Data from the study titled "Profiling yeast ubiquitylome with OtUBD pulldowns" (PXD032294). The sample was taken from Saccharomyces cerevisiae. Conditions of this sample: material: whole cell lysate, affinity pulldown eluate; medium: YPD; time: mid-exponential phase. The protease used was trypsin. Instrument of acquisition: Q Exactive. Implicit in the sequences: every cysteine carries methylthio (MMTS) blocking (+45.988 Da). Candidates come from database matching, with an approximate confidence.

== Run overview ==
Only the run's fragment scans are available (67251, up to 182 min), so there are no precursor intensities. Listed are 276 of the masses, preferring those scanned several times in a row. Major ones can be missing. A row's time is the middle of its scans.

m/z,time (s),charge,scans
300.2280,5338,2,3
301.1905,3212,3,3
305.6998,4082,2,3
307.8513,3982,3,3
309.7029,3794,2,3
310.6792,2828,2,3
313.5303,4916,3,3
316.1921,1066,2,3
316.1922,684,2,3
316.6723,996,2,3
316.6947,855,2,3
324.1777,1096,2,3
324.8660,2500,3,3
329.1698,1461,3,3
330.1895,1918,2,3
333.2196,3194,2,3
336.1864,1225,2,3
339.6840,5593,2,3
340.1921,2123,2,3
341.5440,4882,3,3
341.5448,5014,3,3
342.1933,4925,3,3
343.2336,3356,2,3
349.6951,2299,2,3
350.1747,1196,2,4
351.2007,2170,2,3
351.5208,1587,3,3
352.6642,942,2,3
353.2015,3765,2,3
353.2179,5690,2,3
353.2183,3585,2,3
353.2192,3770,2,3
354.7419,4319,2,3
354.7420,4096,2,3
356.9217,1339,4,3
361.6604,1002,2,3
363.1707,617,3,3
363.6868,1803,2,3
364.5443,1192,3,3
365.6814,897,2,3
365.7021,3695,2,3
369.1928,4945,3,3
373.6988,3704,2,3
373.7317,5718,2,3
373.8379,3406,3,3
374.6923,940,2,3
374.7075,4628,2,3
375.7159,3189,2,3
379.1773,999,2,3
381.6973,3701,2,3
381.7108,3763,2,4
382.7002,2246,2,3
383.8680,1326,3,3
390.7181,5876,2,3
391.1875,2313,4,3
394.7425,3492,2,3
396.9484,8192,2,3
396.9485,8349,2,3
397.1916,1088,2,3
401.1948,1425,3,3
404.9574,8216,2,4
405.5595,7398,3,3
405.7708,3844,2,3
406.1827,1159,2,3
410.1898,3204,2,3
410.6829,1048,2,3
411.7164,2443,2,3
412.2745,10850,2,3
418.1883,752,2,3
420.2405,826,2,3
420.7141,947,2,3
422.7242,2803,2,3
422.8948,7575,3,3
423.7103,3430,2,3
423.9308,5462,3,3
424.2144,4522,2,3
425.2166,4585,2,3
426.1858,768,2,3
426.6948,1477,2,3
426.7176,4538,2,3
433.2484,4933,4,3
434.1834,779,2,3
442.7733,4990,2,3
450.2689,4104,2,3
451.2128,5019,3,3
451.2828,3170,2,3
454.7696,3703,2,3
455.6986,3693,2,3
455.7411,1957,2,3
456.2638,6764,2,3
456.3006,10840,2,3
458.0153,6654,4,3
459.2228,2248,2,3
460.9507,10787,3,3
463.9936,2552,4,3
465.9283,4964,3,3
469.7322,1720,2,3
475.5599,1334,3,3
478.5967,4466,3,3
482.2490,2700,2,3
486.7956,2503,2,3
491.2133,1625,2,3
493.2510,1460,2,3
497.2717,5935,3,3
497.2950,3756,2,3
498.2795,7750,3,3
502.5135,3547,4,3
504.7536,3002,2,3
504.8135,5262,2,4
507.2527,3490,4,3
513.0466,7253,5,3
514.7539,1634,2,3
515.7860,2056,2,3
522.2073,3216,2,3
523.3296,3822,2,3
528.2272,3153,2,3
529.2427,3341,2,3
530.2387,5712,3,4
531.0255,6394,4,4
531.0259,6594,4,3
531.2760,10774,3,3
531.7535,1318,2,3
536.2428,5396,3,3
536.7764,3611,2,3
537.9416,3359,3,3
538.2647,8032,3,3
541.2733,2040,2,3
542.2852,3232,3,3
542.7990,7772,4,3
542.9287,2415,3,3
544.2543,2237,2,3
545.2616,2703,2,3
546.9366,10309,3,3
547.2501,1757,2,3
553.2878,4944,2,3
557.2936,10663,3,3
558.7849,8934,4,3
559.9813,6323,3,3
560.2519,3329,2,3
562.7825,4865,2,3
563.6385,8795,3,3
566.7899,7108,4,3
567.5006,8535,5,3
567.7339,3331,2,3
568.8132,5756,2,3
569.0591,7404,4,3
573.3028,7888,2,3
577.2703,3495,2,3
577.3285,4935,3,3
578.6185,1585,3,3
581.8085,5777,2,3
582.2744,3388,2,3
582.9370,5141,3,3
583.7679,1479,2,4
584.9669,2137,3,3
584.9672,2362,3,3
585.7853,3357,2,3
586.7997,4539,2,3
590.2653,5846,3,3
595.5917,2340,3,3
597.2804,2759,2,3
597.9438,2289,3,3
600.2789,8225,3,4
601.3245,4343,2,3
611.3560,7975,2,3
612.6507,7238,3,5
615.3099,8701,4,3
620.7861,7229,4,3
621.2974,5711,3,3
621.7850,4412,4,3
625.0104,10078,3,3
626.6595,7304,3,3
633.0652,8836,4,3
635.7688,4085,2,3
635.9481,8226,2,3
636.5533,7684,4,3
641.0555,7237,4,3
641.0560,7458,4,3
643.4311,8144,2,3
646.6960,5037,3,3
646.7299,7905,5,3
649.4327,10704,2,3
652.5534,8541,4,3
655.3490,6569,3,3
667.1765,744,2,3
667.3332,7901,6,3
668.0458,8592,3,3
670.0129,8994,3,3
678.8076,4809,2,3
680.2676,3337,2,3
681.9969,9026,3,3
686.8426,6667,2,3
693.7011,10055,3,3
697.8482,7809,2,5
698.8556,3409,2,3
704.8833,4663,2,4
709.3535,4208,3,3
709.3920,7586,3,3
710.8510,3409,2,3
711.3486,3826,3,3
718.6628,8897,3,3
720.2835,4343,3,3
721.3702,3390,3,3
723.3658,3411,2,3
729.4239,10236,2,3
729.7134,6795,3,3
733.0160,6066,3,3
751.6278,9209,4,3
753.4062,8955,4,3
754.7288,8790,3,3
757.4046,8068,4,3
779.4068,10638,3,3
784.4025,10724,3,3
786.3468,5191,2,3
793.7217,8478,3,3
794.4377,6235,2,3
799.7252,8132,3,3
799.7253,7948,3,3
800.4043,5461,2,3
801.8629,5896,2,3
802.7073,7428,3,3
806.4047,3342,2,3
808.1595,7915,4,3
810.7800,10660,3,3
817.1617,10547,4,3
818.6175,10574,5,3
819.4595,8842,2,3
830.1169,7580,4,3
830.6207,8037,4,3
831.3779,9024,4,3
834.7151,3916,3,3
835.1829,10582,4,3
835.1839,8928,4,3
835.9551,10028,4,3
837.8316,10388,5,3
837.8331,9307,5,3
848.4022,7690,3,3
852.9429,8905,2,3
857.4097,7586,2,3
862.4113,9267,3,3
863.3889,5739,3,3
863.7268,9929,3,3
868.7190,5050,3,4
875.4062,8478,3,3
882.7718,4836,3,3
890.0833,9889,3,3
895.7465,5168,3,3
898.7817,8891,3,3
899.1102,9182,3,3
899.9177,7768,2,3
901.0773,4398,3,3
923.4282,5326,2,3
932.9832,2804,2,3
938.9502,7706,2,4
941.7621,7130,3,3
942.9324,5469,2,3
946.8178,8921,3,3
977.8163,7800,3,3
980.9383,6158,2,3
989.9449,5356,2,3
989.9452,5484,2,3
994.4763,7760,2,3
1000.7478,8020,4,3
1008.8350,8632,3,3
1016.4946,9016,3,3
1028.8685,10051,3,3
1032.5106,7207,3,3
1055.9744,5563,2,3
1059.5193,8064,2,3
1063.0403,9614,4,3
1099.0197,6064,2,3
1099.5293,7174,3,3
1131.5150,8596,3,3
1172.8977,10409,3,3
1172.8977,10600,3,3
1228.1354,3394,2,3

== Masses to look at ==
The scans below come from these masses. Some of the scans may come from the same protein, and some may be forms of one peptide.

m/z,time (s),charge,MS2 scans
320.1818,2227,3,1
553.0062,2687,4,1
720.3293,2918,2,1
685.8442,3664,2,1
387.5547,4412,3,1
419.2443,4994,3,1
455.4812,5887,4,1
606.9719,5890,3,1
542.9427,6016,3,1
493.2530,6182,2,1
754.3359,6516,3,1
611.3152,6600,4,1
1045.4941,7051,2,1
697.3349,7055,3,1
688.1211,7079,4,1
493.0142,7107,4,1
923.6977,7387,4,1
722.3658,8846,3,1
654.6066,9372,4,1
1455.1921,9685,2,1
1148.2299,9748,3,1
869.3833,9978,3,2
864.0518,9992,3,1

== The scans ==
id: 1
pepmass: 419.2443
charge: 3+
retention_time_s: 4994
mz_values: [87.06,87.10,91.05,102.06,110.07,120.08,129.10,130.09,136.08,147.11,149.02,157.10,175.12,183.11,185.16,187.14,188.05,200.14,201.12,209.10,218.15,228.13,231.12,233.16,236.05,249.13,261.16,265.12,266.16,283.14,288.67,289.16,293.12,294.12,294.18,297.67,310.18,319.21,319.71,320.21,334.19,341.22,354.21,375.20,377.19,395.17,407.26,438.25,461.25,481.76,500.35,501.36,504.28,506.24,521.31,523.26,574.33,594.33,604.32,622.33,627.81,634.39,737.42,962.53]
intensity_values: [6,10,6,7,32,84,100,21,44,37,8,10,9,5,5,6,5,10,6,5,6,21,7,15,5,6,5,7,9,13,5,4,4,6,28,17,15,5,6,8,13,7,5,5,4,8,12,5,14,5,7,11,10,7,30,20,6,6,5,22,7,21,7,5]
Potential peptides:
1. KHAGEVLNLFK (confident)
Source protein: Multisite-specific tRNA:(cytosine-C(5))-methyltransferase (NCL1, P38205)
Interpreted peaks:
ion	m/z
imm N	87.06
imm E	102.06
imm H	110.07
imm F	120.08
y1-H2O	129.10
y1-NH3	130.09
y1	147.11
int(LN-CO)	200.14
int(HA)	209.10
int(LN)	228.13
b2-NH3	249.13
y4++	261.16
b2	266.16
y2	294.18
int(LNL)	341.22
int(NLF)	375.20
b4-NH3	377.19
int(HAGE)	395.17
y3	407.26
y4-NH3	504.28
b5-NH3	506.24
y4	521.31
b5	523.26
a6	594.33
b6-H2O	604.32
b6	622.33
y5	634.39

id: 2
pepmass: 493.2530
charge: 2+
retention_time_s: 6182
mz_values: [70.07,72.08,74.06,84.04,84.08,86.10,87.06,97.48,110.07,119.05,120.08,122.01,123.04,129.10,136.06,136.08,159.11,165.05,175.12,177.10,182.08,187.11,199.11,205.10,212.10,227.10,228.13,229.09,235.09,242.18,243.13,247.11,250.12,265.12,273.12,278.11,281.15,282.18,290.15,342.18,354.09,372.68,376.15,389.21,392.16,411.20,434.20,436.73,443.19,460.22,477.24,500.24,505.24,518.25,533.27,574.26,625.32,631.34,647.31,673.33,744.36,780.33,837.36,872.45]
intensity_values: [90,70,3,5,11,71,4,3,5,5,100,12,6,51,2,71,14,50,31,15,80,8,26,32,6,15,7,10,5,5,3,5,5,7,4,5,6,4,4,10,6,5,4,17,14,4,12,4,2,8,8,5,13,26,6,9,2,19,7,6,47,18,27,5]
Potential peptides:
1. INNYISVY (probable)
Source protein: V-type proton ATPase subunit d (VMA6, P32366)
Interpreted peaks:
ion	m/z
imm V	72.08
imm L/I	86.10
imm N	87.06
imm Y	136.08
y1	182.08
b2	228.13
y2	281.15
b3	342.18
int(NNY)	392.16
a4	477.24
b4	505.24
Likely co-fragmented peptide: FGCLEVDR (2+, m/z 492.72): y1 175.12, b2 205.10, y2 290.15, b3 354.09, y3 389.21, y4 518.25, y5 631.34, y6 780.33, y7 837.36

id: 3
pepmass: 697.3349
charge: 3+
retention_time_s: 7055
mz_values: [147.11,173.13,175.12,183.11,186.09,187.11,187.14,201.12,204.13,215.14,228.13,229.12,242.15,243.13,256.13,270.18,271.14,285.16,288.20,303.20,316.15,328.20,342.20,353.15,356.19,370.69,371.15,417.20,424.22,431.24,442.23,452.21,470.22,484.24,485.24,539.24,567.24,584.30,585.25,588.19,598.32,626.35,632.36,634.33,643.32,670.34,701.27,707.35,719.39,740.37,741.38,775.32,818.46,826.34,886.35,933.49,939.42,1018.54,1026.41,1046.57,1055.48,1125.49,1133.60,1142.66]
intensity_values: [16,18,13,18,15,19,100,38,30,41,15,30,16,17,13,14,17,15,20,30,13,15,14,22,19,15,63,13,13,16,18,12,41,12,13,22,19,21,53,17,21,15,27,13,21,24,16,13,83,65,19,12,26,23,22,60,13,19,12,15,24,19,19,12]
Potential peptides:
1. AGDNDDLGQASLDVSSLEVGK (confident)
Source protein: Tricalbin-3 (TCB3, Q03640)
Interpreted peaks:
ion	m/z
y1	147.11
y2-NH3	187.11
y2	204.13
y3	303.20
int(SLD)	316.15
int(LEV)	342.20
int(SSLE)	417.20
b6	588.19
y6	632.36
b7	701.27
y7	719.39
y8	818.46
b9	886.35
y9	933.49
b11-H2O	1026.41
y10	1046.57
y11	1133.60

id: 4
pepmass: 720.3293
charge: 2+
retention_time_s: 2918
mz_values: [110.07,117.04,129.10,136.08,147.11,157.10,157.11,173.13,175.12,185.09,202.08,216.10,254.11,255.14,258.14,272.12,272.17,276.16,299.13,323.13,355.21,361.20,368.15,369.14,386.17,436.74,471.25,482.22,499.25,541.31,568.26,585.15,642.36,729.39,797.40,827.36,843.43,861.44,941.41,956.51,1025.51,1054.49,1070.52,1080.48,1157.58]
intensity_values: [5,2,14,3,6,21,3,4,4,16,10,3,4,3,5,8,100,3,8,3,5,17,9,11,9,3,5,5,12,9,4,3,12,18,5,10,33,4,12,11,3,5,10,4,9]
Potential peptides:
1. SPSNLNSTSVT(ph)PR (probable)
2. SPSNLNSTS(ph)VTPR (unlikely)
Source protein: Tricalbin-3 (TCB3, Q03640)
Interpreted peaks (top candidate):
ion	m/z
a2	157.10
y1-H2O	157.11
y1	175.12
b2	185.09
int(SN)	202.08
b3-H2O	254.11
y2-NH3	255.14
b3	272.12
y2	272.17
int(PSN)	299.13
y3-H3PO4	355.21
b4-H2O	368.15
b4-NH3	369.14
b4	386.17
a5	471.25
b5-NH3	482.22
b5	499.25
y5-H3PO4	541.31
y6-H3PO4	642.36
y7-H3PO4	729.39
y7	827.36
y8-H3PO4	843.43
y8	941.41
y9-H3PO4	956.51
y9	1054.49
y11-H3PO4	1157.58

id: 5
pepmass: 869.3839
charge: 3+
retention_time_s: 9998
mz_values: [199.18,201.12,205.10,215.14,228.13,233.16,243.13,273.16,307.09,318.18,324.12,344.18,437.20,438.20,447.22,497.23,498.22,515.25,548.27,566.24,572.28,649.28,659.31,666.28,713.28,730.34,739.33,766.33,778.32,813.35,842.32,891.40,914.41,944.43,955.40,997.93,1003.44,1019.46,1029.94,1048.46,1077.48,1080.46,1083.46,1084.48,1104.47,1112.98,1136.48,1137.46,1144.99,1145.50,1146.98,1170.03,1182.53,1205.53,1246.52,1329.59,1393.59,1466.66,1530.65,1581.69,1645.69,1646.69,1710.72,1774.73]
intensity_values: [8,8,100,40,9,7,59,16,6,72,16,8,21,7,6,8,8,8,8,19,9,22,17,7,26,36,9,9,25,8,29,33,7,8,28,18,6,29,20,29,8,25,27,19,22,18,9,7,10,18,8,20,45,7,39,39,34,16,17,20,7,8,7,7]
Potential peptides:
1. GFLETGNLEDHFYQLEM(ox)ELCR (confident)
Source protein: V-type proton ATPase subunit d (VMA6, P32366)
Interpreted peaks:
ion	m/z
b2	205.10
int(LE-CO)	215.14
int(NL)	228.13
int(LE)	243.13
y2-NH3	307.09
b3	318.18
y2	324.12
int(LET)	344.18
y3	437.20
b4	447.22
b5	548.27
y4	566.24
y5-CH4SO	649.28
y5	713.28
y6-CH4SO	778.32
y6	842.32
y7-CH4SO	891.40
b9-NH3	944.43
y7	955.40
y16-CH4SO++	997.93
y8-CH4SO	1019.46
y16++	1029.94
y17-CH4SO++	1048.46
y17++	1080.46
y8	1083.46
y18-CH4SO++	1112.98
y18-NH3++	1136.48
y18++	1144.99
y18++ M+1	1145.50
y9-CH4SO	1182.53
y9	1246.52
y10-CH4SO	1329.59
y10	1393.59
y11	1530.65
y12-CH4SO	1581.69
y12	1645.69
y12 M+1	1646.69
y13-CH4SO	1710.72
y13	1774.73

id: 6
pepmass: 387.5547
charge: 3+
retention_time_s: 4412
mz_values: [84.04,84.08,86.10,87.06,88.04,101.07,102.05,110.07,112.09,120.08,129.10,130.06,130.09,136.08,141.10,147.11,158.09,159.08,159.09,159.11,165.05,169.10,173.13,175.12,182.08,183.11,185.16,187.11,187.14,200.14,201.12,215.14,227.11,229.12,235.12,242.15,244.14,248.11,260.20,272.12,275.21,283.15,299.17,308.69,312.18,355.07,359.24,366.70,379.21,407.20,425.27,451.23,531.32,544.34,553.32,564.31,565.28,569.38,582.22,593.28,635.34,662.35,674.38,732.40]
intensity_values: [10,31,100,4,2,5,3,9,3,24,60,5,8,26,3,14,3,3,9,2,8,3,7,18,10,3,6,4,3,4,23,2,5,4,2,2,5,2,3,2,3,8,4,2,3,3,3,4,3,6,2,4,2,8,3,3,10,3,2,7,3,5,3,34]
Potential peptides:
1. IDAKPALFER isolated at M+1 (confident)
Source protein: Sister chromatid cohesion protein 1 (MCD1, Q12158)
Interpreted peaks:
ion	m/z
imm E-H2O	84.04
imm K-NH3	84.08
imm L/I	86.10
imm D	88.04
imm E	102.05
imm R-NH3	112.09
imm F	120.08
y1-NH3	158.09
y1	175.12
a2	201.12
b2	229.12
y6++	366.70
y3	451.23
y4	564.31
y5	635.34
y6	732.40

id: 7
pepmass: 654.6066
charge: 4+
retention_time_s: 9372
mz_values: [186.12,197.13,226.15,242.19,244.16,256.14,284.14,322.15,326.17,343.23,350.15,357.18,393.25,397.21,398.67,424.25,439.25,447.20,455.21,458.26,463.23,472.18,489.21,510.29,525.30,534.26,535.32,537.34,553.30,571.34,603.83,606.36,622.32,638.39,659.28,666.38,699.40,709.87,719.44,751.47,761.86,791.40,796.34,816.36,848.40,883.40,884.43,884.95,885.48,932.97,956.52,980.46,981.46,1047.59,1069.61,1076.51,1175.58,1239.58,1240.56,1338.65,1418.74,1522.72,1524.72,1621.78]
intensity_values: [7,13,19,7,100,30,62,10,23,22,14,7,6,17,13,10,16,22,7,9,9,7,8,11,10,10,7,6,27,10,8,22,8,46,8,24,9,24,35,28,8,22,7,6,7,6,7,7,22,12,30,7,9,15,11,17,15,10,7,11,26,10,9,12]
Potential peptides:
1. IKAPVELPWYPDHLAWQLDVPK (confident)
Source protein: Multisite-specific tRNA:(cytosine-C(5))-methyltransferase (NCL1, P38205)
Interpreted peaks:
ion	m/z
b4-NH3++	197.13
y2-H2O	226.15
b2	242.19
y2	244.16
int(PW-CO)	256.14
int(PW)	284.14
int(PVE)	326.17
y3	343.23
int(PDH)	350.15
int(QLD)	357.18
b4-NH3	393.25
int(APVE)	397.21
int(PVEL)	439.25
int(PWY)	447.20
y4	458.26
int(PDHL)	463.23
int(PDHLA)	534.26
y5	571.34
y10++	603.83
y15+++	622.32
b6	638.39
int(PWYPD)	659.28
y6	699.40
y12++	709.87
b7	751.47
y13++	791.40
int(PWYPDH)	796.34
y7	885.48
y15++	932.97
y8	956.52
y9	1069.61
y12	1418.74

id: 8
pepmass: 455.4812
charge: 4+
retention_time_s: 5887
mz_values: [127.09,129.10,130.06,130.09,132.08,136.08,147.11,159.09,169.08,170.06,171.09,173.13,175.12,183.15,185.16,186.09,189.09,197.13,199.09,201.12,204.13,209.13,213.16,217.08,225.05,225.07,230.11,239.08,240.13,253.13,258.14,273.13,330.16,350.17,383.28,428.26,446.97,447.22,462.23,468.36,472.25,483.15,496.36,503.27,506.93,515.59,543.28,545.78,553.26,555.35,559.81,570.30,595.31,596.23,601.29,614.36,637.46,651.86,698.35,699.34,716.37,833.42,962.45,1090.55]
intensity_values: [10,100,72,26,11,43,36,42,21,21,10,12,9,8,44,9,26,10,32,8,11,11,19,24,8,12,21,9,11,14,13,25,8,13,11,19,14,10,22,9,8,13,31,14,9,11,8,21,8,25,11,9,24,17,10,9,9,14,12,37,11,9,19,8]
Potential peptides:
1. NWSELVKENEKWEK (confident)
Source protein: Multisite-specific tRNA:(cytosine-C(5))-methyltransferase (NCL1, P38205)
Interpreted peaks:
ion	m/z
y1-H2O	129.10
y1-NH3	130.09
y1	147.11
imm W	159.09
y2-H2O	258.14
a2	273.13
int(SEL)	330.16
y3	462.23
y12+++	506.93
y8++	545.78
y9++	595.31
y10++	651.86
y11++	716.37
y6	833.42
y7	962.45
y8	1090.55

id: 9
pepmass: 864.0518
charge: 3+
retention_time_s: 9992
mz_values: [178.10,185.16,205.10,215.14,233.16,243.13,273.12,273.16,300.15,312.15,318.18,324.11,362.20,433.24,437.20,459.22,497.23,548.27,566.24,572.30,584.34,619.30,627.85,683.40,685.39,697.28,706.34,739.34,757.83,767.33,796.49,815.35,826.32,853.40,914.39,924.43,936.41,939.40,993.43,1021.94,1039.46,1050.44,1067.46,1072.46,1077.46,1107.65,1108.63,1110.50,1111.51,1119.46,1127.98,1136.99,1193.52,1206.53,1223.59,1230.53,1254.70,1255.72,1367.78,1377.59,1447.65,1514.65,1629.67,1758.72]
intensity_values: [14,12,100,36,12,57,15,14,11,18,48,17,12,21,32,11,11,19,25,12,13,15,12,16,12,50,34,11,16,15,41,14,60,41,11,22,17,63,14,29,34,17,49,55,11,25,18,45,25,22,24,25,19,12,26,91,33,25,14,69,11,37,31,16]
Compared with scan 5, this peptide measures about 16.00 Da lighter. Shared peaks include scan 5's b2, b3, b5, y2, y3 and y4. Shifted by that mass: that scan's y5 to 697.28, y6 to 826.32, y7 to 939.40, y8 to 1067.46, y9 to 1230.53.
Potential peptides:
1. GFLETGNLEDHFYQLEMELCR (confident)
Source protein: V-type proton ATPase subunit d (VMA6, P32366)
Interpreted peaks:
ion	m/z
b2	205.10
int(LE-CO)	215.14
int(LE)	243.13
int(TGN)	273.12
b3	318.18
y2	324.11
y3	437.20
b5	548.27
y4	566.24
y5	697.28
y11++	757.83
y12++	815.35
y6	826.32
y14++	936.41
y7	939.40
y15++	993.43
y16++	1021.94
y8-NH3	1050.44
y8	1067.46
y17++	1072.46
b18++	1077.46
y18-H2O++	1127.98
y18++	1136.99
y19++	1193.52
y9	1230.53
y10	1377.59
y11	1514.65
y12	1629.67
y13	1758.72

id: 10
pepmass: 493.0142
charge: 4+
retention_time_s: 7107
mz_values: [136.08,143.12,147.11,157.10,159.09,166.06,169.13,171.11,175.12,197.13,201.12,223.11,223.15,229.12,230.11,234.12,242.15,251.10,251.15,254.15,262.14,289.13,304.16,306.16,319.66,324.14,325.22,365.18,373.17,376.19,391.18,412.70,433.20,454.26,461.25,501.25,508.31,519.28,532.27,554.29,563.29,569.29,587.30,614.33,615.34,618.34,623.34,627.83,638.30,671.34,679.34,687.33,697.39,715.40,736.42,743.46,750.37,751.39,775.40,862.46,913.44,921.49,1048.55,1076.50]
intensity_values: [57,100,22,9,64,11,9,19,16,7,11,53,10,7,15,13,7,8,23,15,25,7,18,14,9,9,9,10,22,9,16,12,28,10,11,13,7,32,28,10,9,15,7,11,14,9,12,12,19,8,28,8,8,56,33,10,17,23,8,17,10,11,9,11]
Potential peptides:
1. GILHYSLHWFPVKEDK (confident)
Source protein: Tricalbin-3 (TCB3, Q03640)
Interpreted peaks:
ion	m/z
imm Y	136.08
a2	143.12
y1	147.11
imm W	159.09
int(PV-CO)	169.13
b2	171.11
int(PV)	197.13
int(SL)	201.12
int(YS-CO)	223.11
int(LH-CO)	223.15
int(YS)	251.10
int(LH)	251.15
y2	262.14
int(HW)	324.14
int(PVK)	325.22
y3-H2O	373.17
y3	391.18
int(PVKE)	454.26
b8++	461.25
y4	519.28
b9++	554.29
int(PVKED)	569.29
y5	618.34
b10++	627.83
b6	671.34
y6-H2O	697.39
y6	715.40
y7	862.46
b8	921.49
y8	1048.55

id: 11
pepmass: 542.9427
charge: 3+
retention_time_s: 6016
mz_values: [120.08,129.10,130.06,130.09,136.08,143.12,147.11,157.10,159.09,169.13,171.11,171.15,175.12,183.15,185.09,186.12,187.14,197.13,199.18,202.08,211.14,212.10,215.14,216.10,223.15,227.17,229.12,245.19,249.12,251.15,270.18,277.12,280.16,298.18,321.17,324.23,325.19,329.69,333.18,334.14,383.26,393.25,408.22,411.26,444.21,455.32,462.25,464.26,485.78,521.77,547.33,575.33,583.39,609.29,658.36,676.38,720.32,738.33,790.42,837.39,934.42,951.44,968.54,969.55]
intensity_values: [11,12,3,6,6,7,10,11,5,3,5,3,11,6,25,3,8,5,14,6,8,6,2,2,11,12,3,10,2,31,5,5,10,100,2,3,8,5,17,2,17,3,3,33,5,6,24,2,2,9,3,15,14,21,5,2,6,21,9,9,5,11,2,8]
Potential peptides:
1. HLPNLTNVEFEGEK (confident)
Source protein: Multisite-specific tRNA:(cytosine-C(5))-methyltransferase (NCL1, P38205)
Interpreted peaks:
ion	m/z
imm F	120.08
y1-H2O	129.10
y1-NH3	130.09
y1	147.11
a2	223.15
b2	251.15
int(LPN)	325.19
b6-H2O++	329.69
y3	333.18
int(FEG)	334.14
y4-H2O	444.21
b4	462.25
a5	547.33
b5	575.33
y5	609.29
b6-H2O	658.36
b6	676.38
y6-H2O	720.32
y6	738.33
b7	790.42
y7	837.39
y8-NH3	934.42
y8	951.44

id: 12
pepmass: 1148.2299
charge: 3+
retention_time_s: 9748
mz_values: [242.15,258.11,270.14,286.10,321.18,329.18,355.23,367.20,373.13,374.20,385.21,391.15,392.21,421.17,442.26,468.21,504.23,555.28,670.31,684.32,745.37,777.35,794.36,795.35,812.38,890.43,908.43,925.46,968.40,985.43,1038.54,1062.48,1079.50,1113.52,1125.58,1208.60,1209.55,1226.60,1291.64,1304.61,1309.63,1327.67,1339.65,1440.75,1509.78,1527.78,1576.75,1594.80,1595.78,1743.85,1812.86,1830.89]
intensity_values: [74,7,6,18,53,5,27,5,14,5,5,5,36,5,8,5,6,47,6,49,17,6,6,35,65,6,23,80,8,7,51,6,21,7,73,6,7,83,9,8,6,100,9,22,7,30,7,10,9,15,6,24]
Potential peptides:
1. LQLSSTDYGNFLSSVSSESLTTSLIQEYASSK (confident)
Source protein: V-type proton ATPase subunit d (VMA6, P32366)
Interpreted peaks:
ion	m/z
b2	242.15
int(QE)	258.11
y3	321.18
int(QLS)	329.18
b3	355.23
y4-H2O	374.20
int(SSTD)	391.15
y4	392.21
int(QEY)	421.17
b4	442.26
y5	555.28
y6	684.32
b7	745.37
y7-H2O	794.36
y7-NH3	795.35
y7	812.38
b8-H2O	890.43
b8	908.43
y8	925.46
y9	1038.54
b10-NH3	1062.48
b10	1079.50
y10	1125.58
y11-H2O	1208.60
b11-NH3	1209.55
y11	1226.60
y12	1327.67
b12	1339.65
y13	1440.75
y14-H2O	1509.78
y14	1527.78
b15-NH3	1595.78
y16	1743.85
y17-H2O	1812.86
y17	1830.89

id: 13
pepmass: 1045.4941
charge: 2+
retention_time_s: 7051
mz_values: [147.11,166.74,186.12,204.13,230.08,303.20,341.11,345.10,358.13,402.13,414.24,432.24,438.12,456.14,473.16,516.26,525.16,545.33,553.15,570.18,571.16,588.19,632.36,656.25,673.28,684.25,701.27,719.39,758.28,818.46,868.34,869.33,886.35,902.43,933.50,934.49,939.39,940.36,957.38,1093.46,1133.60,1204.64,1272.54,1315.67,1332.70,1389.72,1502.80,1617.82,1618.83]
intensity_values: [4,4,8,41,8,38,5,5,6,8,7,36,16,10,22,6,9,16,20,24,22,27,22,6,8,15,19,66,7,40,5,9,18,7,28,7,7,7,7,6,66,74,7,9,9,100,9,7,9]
The same neutral mass as scan 3, in a different charge state and at about the same time. Recurring here: that scan's b9, y1, y2, y3, y6, y7, y8 and y11.
Potential peptides:
1. AGDNDDLGQASLDVSSLEVGK (confident)
Source protein: Tricalbin-3 (TCB3, Q03640)
Interpreted peaks:
ion	m/z
y1	147.11
y2-H2O	186.12
y2	204.13
int(DN)	230.08
y3	303.20
b4-NH3	341.11
int(DND)	345.10
b4	358.13
int(GDND)	402.13
y4-H2O	414.24
y4	432.24
b5-NH3	456.14
b5	473.16
y5	545.33
b6-H2O	570.18
b6-NH3	571.16
b6	588.19
y6	632.36
b7-NH3	684.25
b7	701.27
y7	719.39
y8	818.46
b9-H2O	868.34
b9-NH3	869.33
b9	886.35
b10-H2O	939.39
b10-NH3	940.36
b10	957.38
y11	1133.60
y12	1204.64
b13	1272.54
y13-NH3	1315.67
y13	1332.70
y14	1389.72
y15	1502.80
y16	1617.82
y16 M+1	1618.83

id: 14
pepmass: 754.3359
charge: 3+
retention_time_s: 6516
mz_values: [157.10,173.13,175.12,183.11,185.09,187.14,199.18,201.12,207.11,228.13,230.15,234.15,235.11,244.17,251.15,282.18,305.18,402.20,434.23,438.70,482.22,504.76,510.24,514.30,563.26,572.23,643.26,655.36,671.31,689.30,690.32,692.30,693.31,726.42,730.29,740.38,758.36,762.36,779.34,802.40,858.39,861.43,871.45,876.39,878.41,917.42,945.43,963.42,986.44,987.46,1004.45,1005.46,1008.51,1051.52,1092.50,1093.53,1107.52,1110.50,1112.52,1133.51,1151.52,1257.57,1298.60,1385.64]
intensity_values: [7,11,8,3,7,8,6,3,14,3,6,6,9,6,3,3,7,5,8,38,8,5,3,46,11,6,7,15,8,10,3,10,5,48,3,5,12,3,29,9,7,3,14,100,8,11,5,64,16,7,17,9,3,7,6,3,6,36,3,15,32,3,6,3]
Potential peptides:
1. TKGDEGTLDSFFSPSEEEASK (probable)
Source protein: Multisite-specific tRNA:(cytosine-C(5))-methyltransferase (NCL1, P38205)
Interpreted peaks:
ion	m/z
int(SP-CO)	157.10
int(SP)	185.09
int(SF-CO)	207.11
b2	230.15
y2	234.15
int(SF)	235.11
y3	305.18
b4	402.20
y4	434.23
y8++	438.70
y9++	482.22
y5	563.26
int(PSEEEA)	643.26
b7-H2O	671.31
b7	689.30
y6	692.30
b13++	693.31
y7	779.34
b8	802.40
y8-H2O	858.39
y8	876.39
b9	917.42
y9-H2O	945.43
y9	963.42
b10-H2O	986.44
b10	1004.45
y10-H2O	1092.50
y10	1110.50
b11-H2O	1133.51
b11	1151.52
y11	1257.57
b12	1298.60
b13	1385.64

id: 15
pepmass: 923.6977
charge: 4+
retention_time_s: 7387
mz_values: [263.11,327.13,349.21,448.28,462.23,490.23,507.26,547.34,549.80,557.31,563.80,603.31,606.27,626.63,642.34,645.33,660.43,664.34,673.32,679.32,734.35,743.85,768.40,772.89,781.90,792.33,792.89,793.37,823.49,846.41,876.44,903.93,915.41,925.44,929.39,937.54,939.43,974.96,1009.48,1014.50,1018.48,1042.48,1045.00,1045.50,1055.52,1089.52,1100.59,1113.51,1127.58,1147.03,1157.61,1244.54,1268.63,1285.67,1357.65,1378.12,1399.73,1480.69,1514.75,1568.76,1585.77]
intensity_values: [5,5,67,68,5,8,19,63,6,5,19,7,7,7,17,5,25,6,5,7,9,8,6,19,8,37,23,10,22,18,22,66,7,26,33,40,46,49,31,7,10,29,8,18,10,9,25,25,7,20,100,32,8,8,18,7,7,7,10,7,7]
Potential peptides:
1. LEGWRPHHIYSSVEDAASAADNQGYNYIVVTTK (confident)
Source protein: Uncharacterized protein YDL144C (YDL144C, Q07589)
Interpreted peaks:
ion	m/z
y3	349.21
y4	448.28
b8++	507.26
y5	547.34
b9++	563.80
b16+++	626.63
b5	642.34
b10++	645.33
y6	660.43
b18+++	679.32
b13-H2O++	772.89
b13++	781.90
y7	823.49
b14++	846.41
b7	876.44
b15++	903.93
y8	937.54
b16++	939.43
b17++	974.96
b18-H2O++	1009.48
b18++	1018.48
b19-H2O++	1045.00
b19-NH3++	1045.50
b20++	1089.52
y9	1100.59
b21++	1147.03
y10	1157.61
y11-NH3	1268.63
y11	1285.67
b25++	1378.12
y12	1399.73
y13	1514.75
y14-NH3	1568.76
y14	1585.77

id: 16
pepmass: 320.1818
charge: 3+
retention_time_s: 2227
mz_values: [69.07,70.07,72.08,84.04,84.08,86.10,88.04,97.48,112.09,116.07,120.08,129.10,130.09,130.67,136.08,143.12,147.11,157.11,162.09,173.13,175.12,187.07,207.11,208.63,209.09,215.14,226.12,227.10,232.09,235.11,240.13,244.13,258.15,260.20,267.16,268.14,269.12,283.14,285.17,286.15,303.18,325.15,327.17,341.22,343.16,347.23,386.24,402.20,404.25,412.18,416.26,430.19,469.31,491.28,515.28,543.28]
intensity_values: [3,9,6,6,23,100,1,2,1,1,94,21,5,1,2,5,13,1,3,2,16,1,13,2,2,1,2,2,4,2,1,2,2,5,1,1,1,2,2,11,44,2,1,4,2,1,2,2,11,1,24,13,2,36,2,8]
Potential peptides:
1. DKGEILQR (confident)
Source protein: V-type proton ATPase subunit d (VMA6, P32366)
Interpreted peaks:
ion	m/z
imm E-H2O	84.04
imm K-NH3	84.08
imm L/I	86.10
a1	88.04
imm R-NH3	112.09
y1-H2O	157.11
y1	175.12
int(GE)	187.07
y3++	208.63
b2-H2O	226.12
b2-NH3	227.10
b2	244.13
b3-H2O	283.14
y2-H2O	285.17
y2-NH3	286.15
y2	303.18
a4	402.20
b4-H2O	412.18
y3	416.26
b4	430.19
a5	515.28
b5	543.28

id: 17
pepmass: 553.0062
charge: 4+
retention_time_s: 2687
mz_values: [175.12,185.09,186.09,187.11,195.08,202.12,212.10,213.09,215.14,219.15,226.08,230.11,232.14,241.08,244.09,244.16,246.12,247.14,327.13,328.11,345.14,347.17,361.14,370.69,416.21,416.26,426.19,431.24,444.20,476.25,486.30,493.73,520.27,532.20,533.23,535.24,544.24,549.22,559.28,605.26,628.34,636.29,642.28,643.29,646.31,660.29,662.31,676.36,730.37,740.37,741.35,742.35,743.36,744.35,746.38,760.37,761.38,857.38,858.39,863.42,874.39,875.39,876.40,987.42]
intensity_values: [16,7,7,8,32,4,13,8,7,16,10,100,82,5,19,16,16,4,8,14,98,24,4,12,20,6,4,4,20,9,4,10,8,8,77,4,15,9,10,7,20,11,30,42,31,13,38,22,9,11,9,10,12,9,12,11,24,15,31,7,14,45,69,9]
Potential peptides:
1. KFEATQEENEQEMEKNPK (possible)
Source protein: Tricalbin-3 (TCB3, Q03640), if the peptide is right
Interpreted peaks:
ion	m/z
b4-NH3++	230.11
y2	244.16
b4	476.25
y4	486.30
y8-NH3++	493.73
b5-H2O	559.28
y6	746.38
y7-NH3	858.39

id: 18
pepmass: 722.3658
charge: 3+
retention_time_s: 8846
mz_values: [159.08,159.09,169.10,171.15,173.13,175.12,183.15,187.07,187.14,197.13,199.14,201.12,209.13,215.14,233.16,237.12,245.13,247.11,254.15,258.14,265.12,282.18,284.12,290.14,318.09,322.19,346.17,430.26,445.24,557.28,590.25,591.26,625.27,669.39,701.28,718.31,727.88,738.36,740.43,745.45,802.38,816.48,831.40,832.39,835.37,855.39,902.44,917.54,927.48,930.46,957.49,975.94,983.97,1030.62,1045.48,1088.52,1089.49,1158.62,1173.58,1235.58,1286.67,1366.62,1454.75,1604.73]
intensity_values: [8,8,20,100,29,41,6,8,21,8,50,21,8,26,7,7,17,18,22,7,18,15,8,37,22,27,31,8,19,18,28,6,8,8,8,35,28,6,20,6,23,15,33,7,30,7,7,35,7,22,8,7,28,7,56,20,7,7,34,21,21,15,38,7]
Potential peptides:
1. VVYTVCPALKDVIQANDDR (confident)
Source protein: Multisite-specific tRNA:(cytosine-C(5))-methyltransferase (NCL1, P38205)
Interpreted peaks:
ion	m/z
int(PA)	169.10
a2	171.15
int(TV-CO)	173.13
y1	175.12
b2	199.14
int(TV)	201.12
int(YT-CO)	237.12
int(YT-H2O)	247.11
int(YT)	265.12
int(PAL)	282.18
y2	290.14
int(CPA)	318.09
b4-H2O	445.24
y5	590.25
y6-NH3	701.28
y6	718.31
y13++	727.88
y14++	802.38
y7	831.40
y16++	902.44
y8	930.46
y17++	983.97
y9	1045.48
y10	1173.58
y11	1286.67
y13	1454.75

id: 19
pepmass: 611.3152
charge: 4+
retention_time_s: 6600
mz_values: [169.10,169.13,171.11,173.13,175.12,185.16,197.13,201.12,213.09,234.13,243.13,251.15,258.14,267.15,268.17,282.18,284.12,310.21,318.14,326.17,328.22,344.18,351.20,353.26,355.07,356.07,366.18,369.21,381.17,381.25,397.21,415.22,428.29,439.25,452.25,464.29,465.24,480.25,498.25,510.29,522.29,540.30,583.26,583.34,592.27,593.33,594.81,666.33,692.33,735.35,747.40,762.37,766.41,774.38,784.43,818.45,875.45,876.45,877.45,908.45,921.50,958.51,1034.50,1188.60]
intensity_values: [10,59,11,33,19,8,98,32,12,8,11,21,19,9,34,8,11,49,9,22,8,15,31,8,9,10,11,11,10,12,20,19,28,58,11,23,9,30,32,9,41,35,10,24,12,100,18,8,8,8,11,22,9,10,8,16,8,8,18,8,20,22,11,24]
Against scan 10, this peptide measures about 473.20 Da heavier. Recurring here: scan 10's b2 and b8. Moved by the same mass: scan 10's y2 to 735.35 (y6 here), y6 to 1188.60 (y10 here).
Potential peptides:
1. GILHYSLHWFPVKEDKSEEK (probable)
Source protein: Tricalbin-3 (TCB3, Q03640)
Interpreted peaks:
ion	m/z
b2	171.11
y2-H2O	258.14
b8-H2O++	452.25
y10++	594.81
y6	735.35
b7	784.43
y14-H2O++	877.45
b8	921.50
y10	1188.60

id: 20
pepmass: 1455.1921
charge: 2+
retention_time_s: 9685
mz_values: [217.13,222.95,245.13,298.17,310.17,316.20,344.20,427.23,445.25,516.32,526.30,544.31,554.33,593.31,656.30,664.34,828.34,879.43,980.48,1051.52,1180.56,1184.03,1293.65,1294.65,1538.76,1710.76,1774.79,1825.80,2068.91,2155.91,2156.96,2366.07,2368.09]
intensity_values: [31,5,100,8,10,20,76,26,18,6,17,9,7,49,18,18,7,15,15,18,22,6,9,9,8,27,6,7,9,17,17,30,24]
Potential peptides: not identified

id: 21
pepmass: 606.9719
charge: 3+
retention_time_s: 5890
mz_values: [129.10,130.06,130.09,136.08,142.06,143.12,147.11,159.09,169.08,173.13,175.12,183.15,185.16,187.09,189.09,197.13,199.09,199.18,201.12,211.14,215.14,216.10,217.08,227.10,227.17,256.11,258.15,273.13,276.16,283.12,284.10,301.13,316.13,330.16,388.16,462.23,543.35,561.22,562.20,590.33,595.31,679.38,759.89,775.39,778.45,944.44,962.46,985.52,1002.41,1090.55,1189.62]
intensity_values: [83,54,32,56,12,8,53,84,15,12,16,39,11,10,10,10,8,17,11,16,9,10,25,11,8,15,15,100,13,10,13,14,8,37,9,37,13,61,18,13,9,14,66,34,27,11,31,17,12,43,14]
Same neutral mass as scan 8, in a different charge state and at about the same time. Recurring here: that scan's y1, y3, y7, y8 and y9++.
Potential peptides:
1. NWSELVKENEKWEK (confident)
Source protein: Multisite-specific tRNA:(cytosine-C(5))-methyltransferase (NCL1, P38205)
Interpreted peaks:
ion	m/z
y1-H2O	129.10
y1-NH3	130.09
y1	147.11
imm W	159.09
int(SE-CO)	189.09
int(SE)	217.08
y2-H2O	258.15
a2	273.13
y2	276.16
b2-H2O	283.12
b2-NH3	284.10
b2	301.13
int(WE)	316.13
int(SEL)	330.16
b3	388.16
y3	462.23
y4	590.33
y9++	595.31
y12++	759.89
y7-H2O	944.44
y7	962.46
y8	1090.55
y9	1189.62

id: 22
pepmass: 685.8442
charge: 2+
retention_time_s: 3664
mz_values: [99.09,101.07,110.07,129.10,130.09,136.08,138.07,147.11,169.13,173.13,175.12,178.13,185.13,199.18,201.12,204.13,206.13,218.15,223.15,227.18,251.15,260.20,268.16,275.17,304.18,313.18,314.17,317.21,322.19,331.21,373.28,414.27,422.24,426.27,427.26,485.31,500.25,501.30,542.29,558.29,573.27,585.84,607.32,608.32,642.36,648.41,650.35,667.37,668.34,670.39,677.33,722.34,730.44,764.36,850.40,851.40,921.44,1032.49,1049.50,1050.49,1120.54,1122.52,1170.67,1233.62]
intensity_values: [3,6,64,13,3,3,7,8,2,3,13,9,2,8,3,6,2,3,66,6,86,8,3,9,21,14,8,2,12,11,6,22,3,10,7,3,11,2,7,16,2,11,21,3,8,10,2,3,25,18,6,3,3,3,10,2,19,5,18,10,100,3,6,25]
Potential peptides:
1. HLAQAQDFEGVR (confident)
Source protein: V-type proton ATPase subunit d (VMA6, P32366)
Interpreted peaks:
ion	m/z
imm Q	101.07
imm H	110.07
y1	175.12
int(LA)	185.13
a2	223.15
b2	251.15
b3-H2O	304.18
int(LAQ)	313.18
b3	322.19
y3	331.21
y5	607.32
y11-H2O++	608.32
precursor-NH3++	677.33
y6	722.34
b7	764.36
y7	850.40
y8	921.44
y9-NH3	1032.49
y9	1049.50
y10	1120.54
y11	1233.62

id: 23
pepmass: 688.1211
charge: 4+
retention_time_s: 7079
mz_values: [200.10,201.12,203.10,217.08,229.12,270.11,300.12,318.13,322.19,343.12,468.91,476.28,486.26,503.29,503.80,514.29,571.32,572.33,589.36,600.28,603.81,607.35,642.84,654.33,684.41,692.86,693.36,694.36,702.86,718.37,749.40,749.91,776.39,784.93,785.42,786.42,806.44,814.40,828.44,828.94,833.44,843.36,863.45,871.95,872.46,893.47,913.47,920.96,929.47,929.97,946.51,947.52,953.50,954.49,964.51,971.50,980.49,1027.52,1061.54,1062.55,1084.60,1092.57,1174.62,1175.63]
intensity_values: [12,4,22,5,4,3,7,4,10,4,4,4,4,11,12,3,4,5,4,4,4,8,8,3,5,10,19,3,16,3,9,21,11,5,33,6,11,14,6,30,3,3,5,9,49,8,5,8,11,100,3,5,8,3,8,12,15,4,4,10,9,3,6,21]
Potential peptides:
1. KQNTVIADTLIFPTNQASPHHIFR isolated at M+1 (confident)
Source protein: NADP-dependent 3-hydroxy acid dehydrogenase (YMR226C, Q05016)
Interpreted peaks:
ion	m/z
y2	322.19
y12+++	468.91
b9++	486.26
b5	571.32
y4	572.33
y10++	603.81
y11++	654.33
b6	684.41
y12++	702.86
y13++	776.39
y6	806.44
b15++	828.94
y7	893.47
b9-H2O	953.50
b9-NH3	954.49
y8	964.51
b9	971.50
b10	1084.60
y9	1092.57

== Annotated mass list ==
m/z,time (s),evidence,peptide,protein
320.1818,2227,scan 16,DKGEILQR,VMA6
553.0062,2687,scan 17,KFEATQEENEQEMEKNPK (uncertain),"TCB3, if the peptide is right"
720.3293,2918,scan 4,SPSNLNSTSVT(ph)PR (site uncertain),TCB3
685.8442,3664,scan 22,HLAQAQDFEGVR,VMA6
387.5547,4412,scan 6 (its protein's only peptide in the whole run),IDAKPALFER isolated at M+1,MCD1 (rests on one peptide)
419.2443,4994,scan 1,KHAGEVLNLFK,NCL1
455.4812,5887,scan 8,NWSELVKENEKWEK,NCL1
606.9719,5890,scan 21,NWSELVKENEKWEK,NCL1
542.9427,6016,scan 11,HLPNLTNVEFEGEK,NCL1
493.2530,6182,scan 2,INNYISVY,VMA6
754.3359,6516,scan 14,TKGDEGTLDSFFSPSEEEASK,NCL1
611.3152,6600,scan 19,GILHYSLHWFPVKEDKSEEK,TCB3
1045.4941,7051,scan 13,AGDNDDLGQASLDVSSLEVGK,TCB3
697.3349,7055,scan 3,AGDNDDLGQASLDVSSLEVGK,TCB3
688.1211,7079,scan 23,KQNTVIADTLIFPTNQASPHHIFR isolated at M+1,YMR226C
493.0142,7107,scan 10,GILHYSLHWFPVKEDK,TCB3
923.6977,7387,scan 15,LEGWRPHHIYSSVEDAASAADNQGYNYIVVTTK,YDL144C
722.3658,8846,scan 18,VVYTVCPALKDVIQANDDR,NCL1
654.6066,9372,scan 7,IKAPVELPWYPDHLAWQLDVPK,NCL1
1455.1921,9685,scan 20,unknown,-
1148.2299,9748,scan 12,LQLSSTDYGNFLSSVSSESLTTSLIQEYASSK,VMA6
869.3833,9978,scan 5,GFLETGNLEDHFYQLEM(ox)ELCR,VMA6
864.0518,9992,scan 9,GFLETGNLEDHFYQLEMELCR,VMA6

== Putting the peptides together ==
- Scans 1, 7, 8, 11, 14, 18 and 21: 6 peptides of Multisite-specific tRNA:(cytosine-C(5))-methyltransferase (NCL1, P38205). These scans cover residues 26-39, 74-84, 87-122, 364-384 and 499-517 of its 684 residues.
- Scans 2, 5, 9, 12, 16 and 22: 5 peptides of V-type proton ATPase subunit d (VMA6, P32366). These scans cover residues 44-75, 119-126, 255-266, 277-297 and 338-345 of its 345 residues.
- Scans 3, 4, 10, 13 and 19: 4 peptides of Tricalbin-3 (TCB3, Q03640). These scans cover residues 607-626, 1208-1228 and 1340-1352 of its 1545 residues. Scan 17 may belong here too.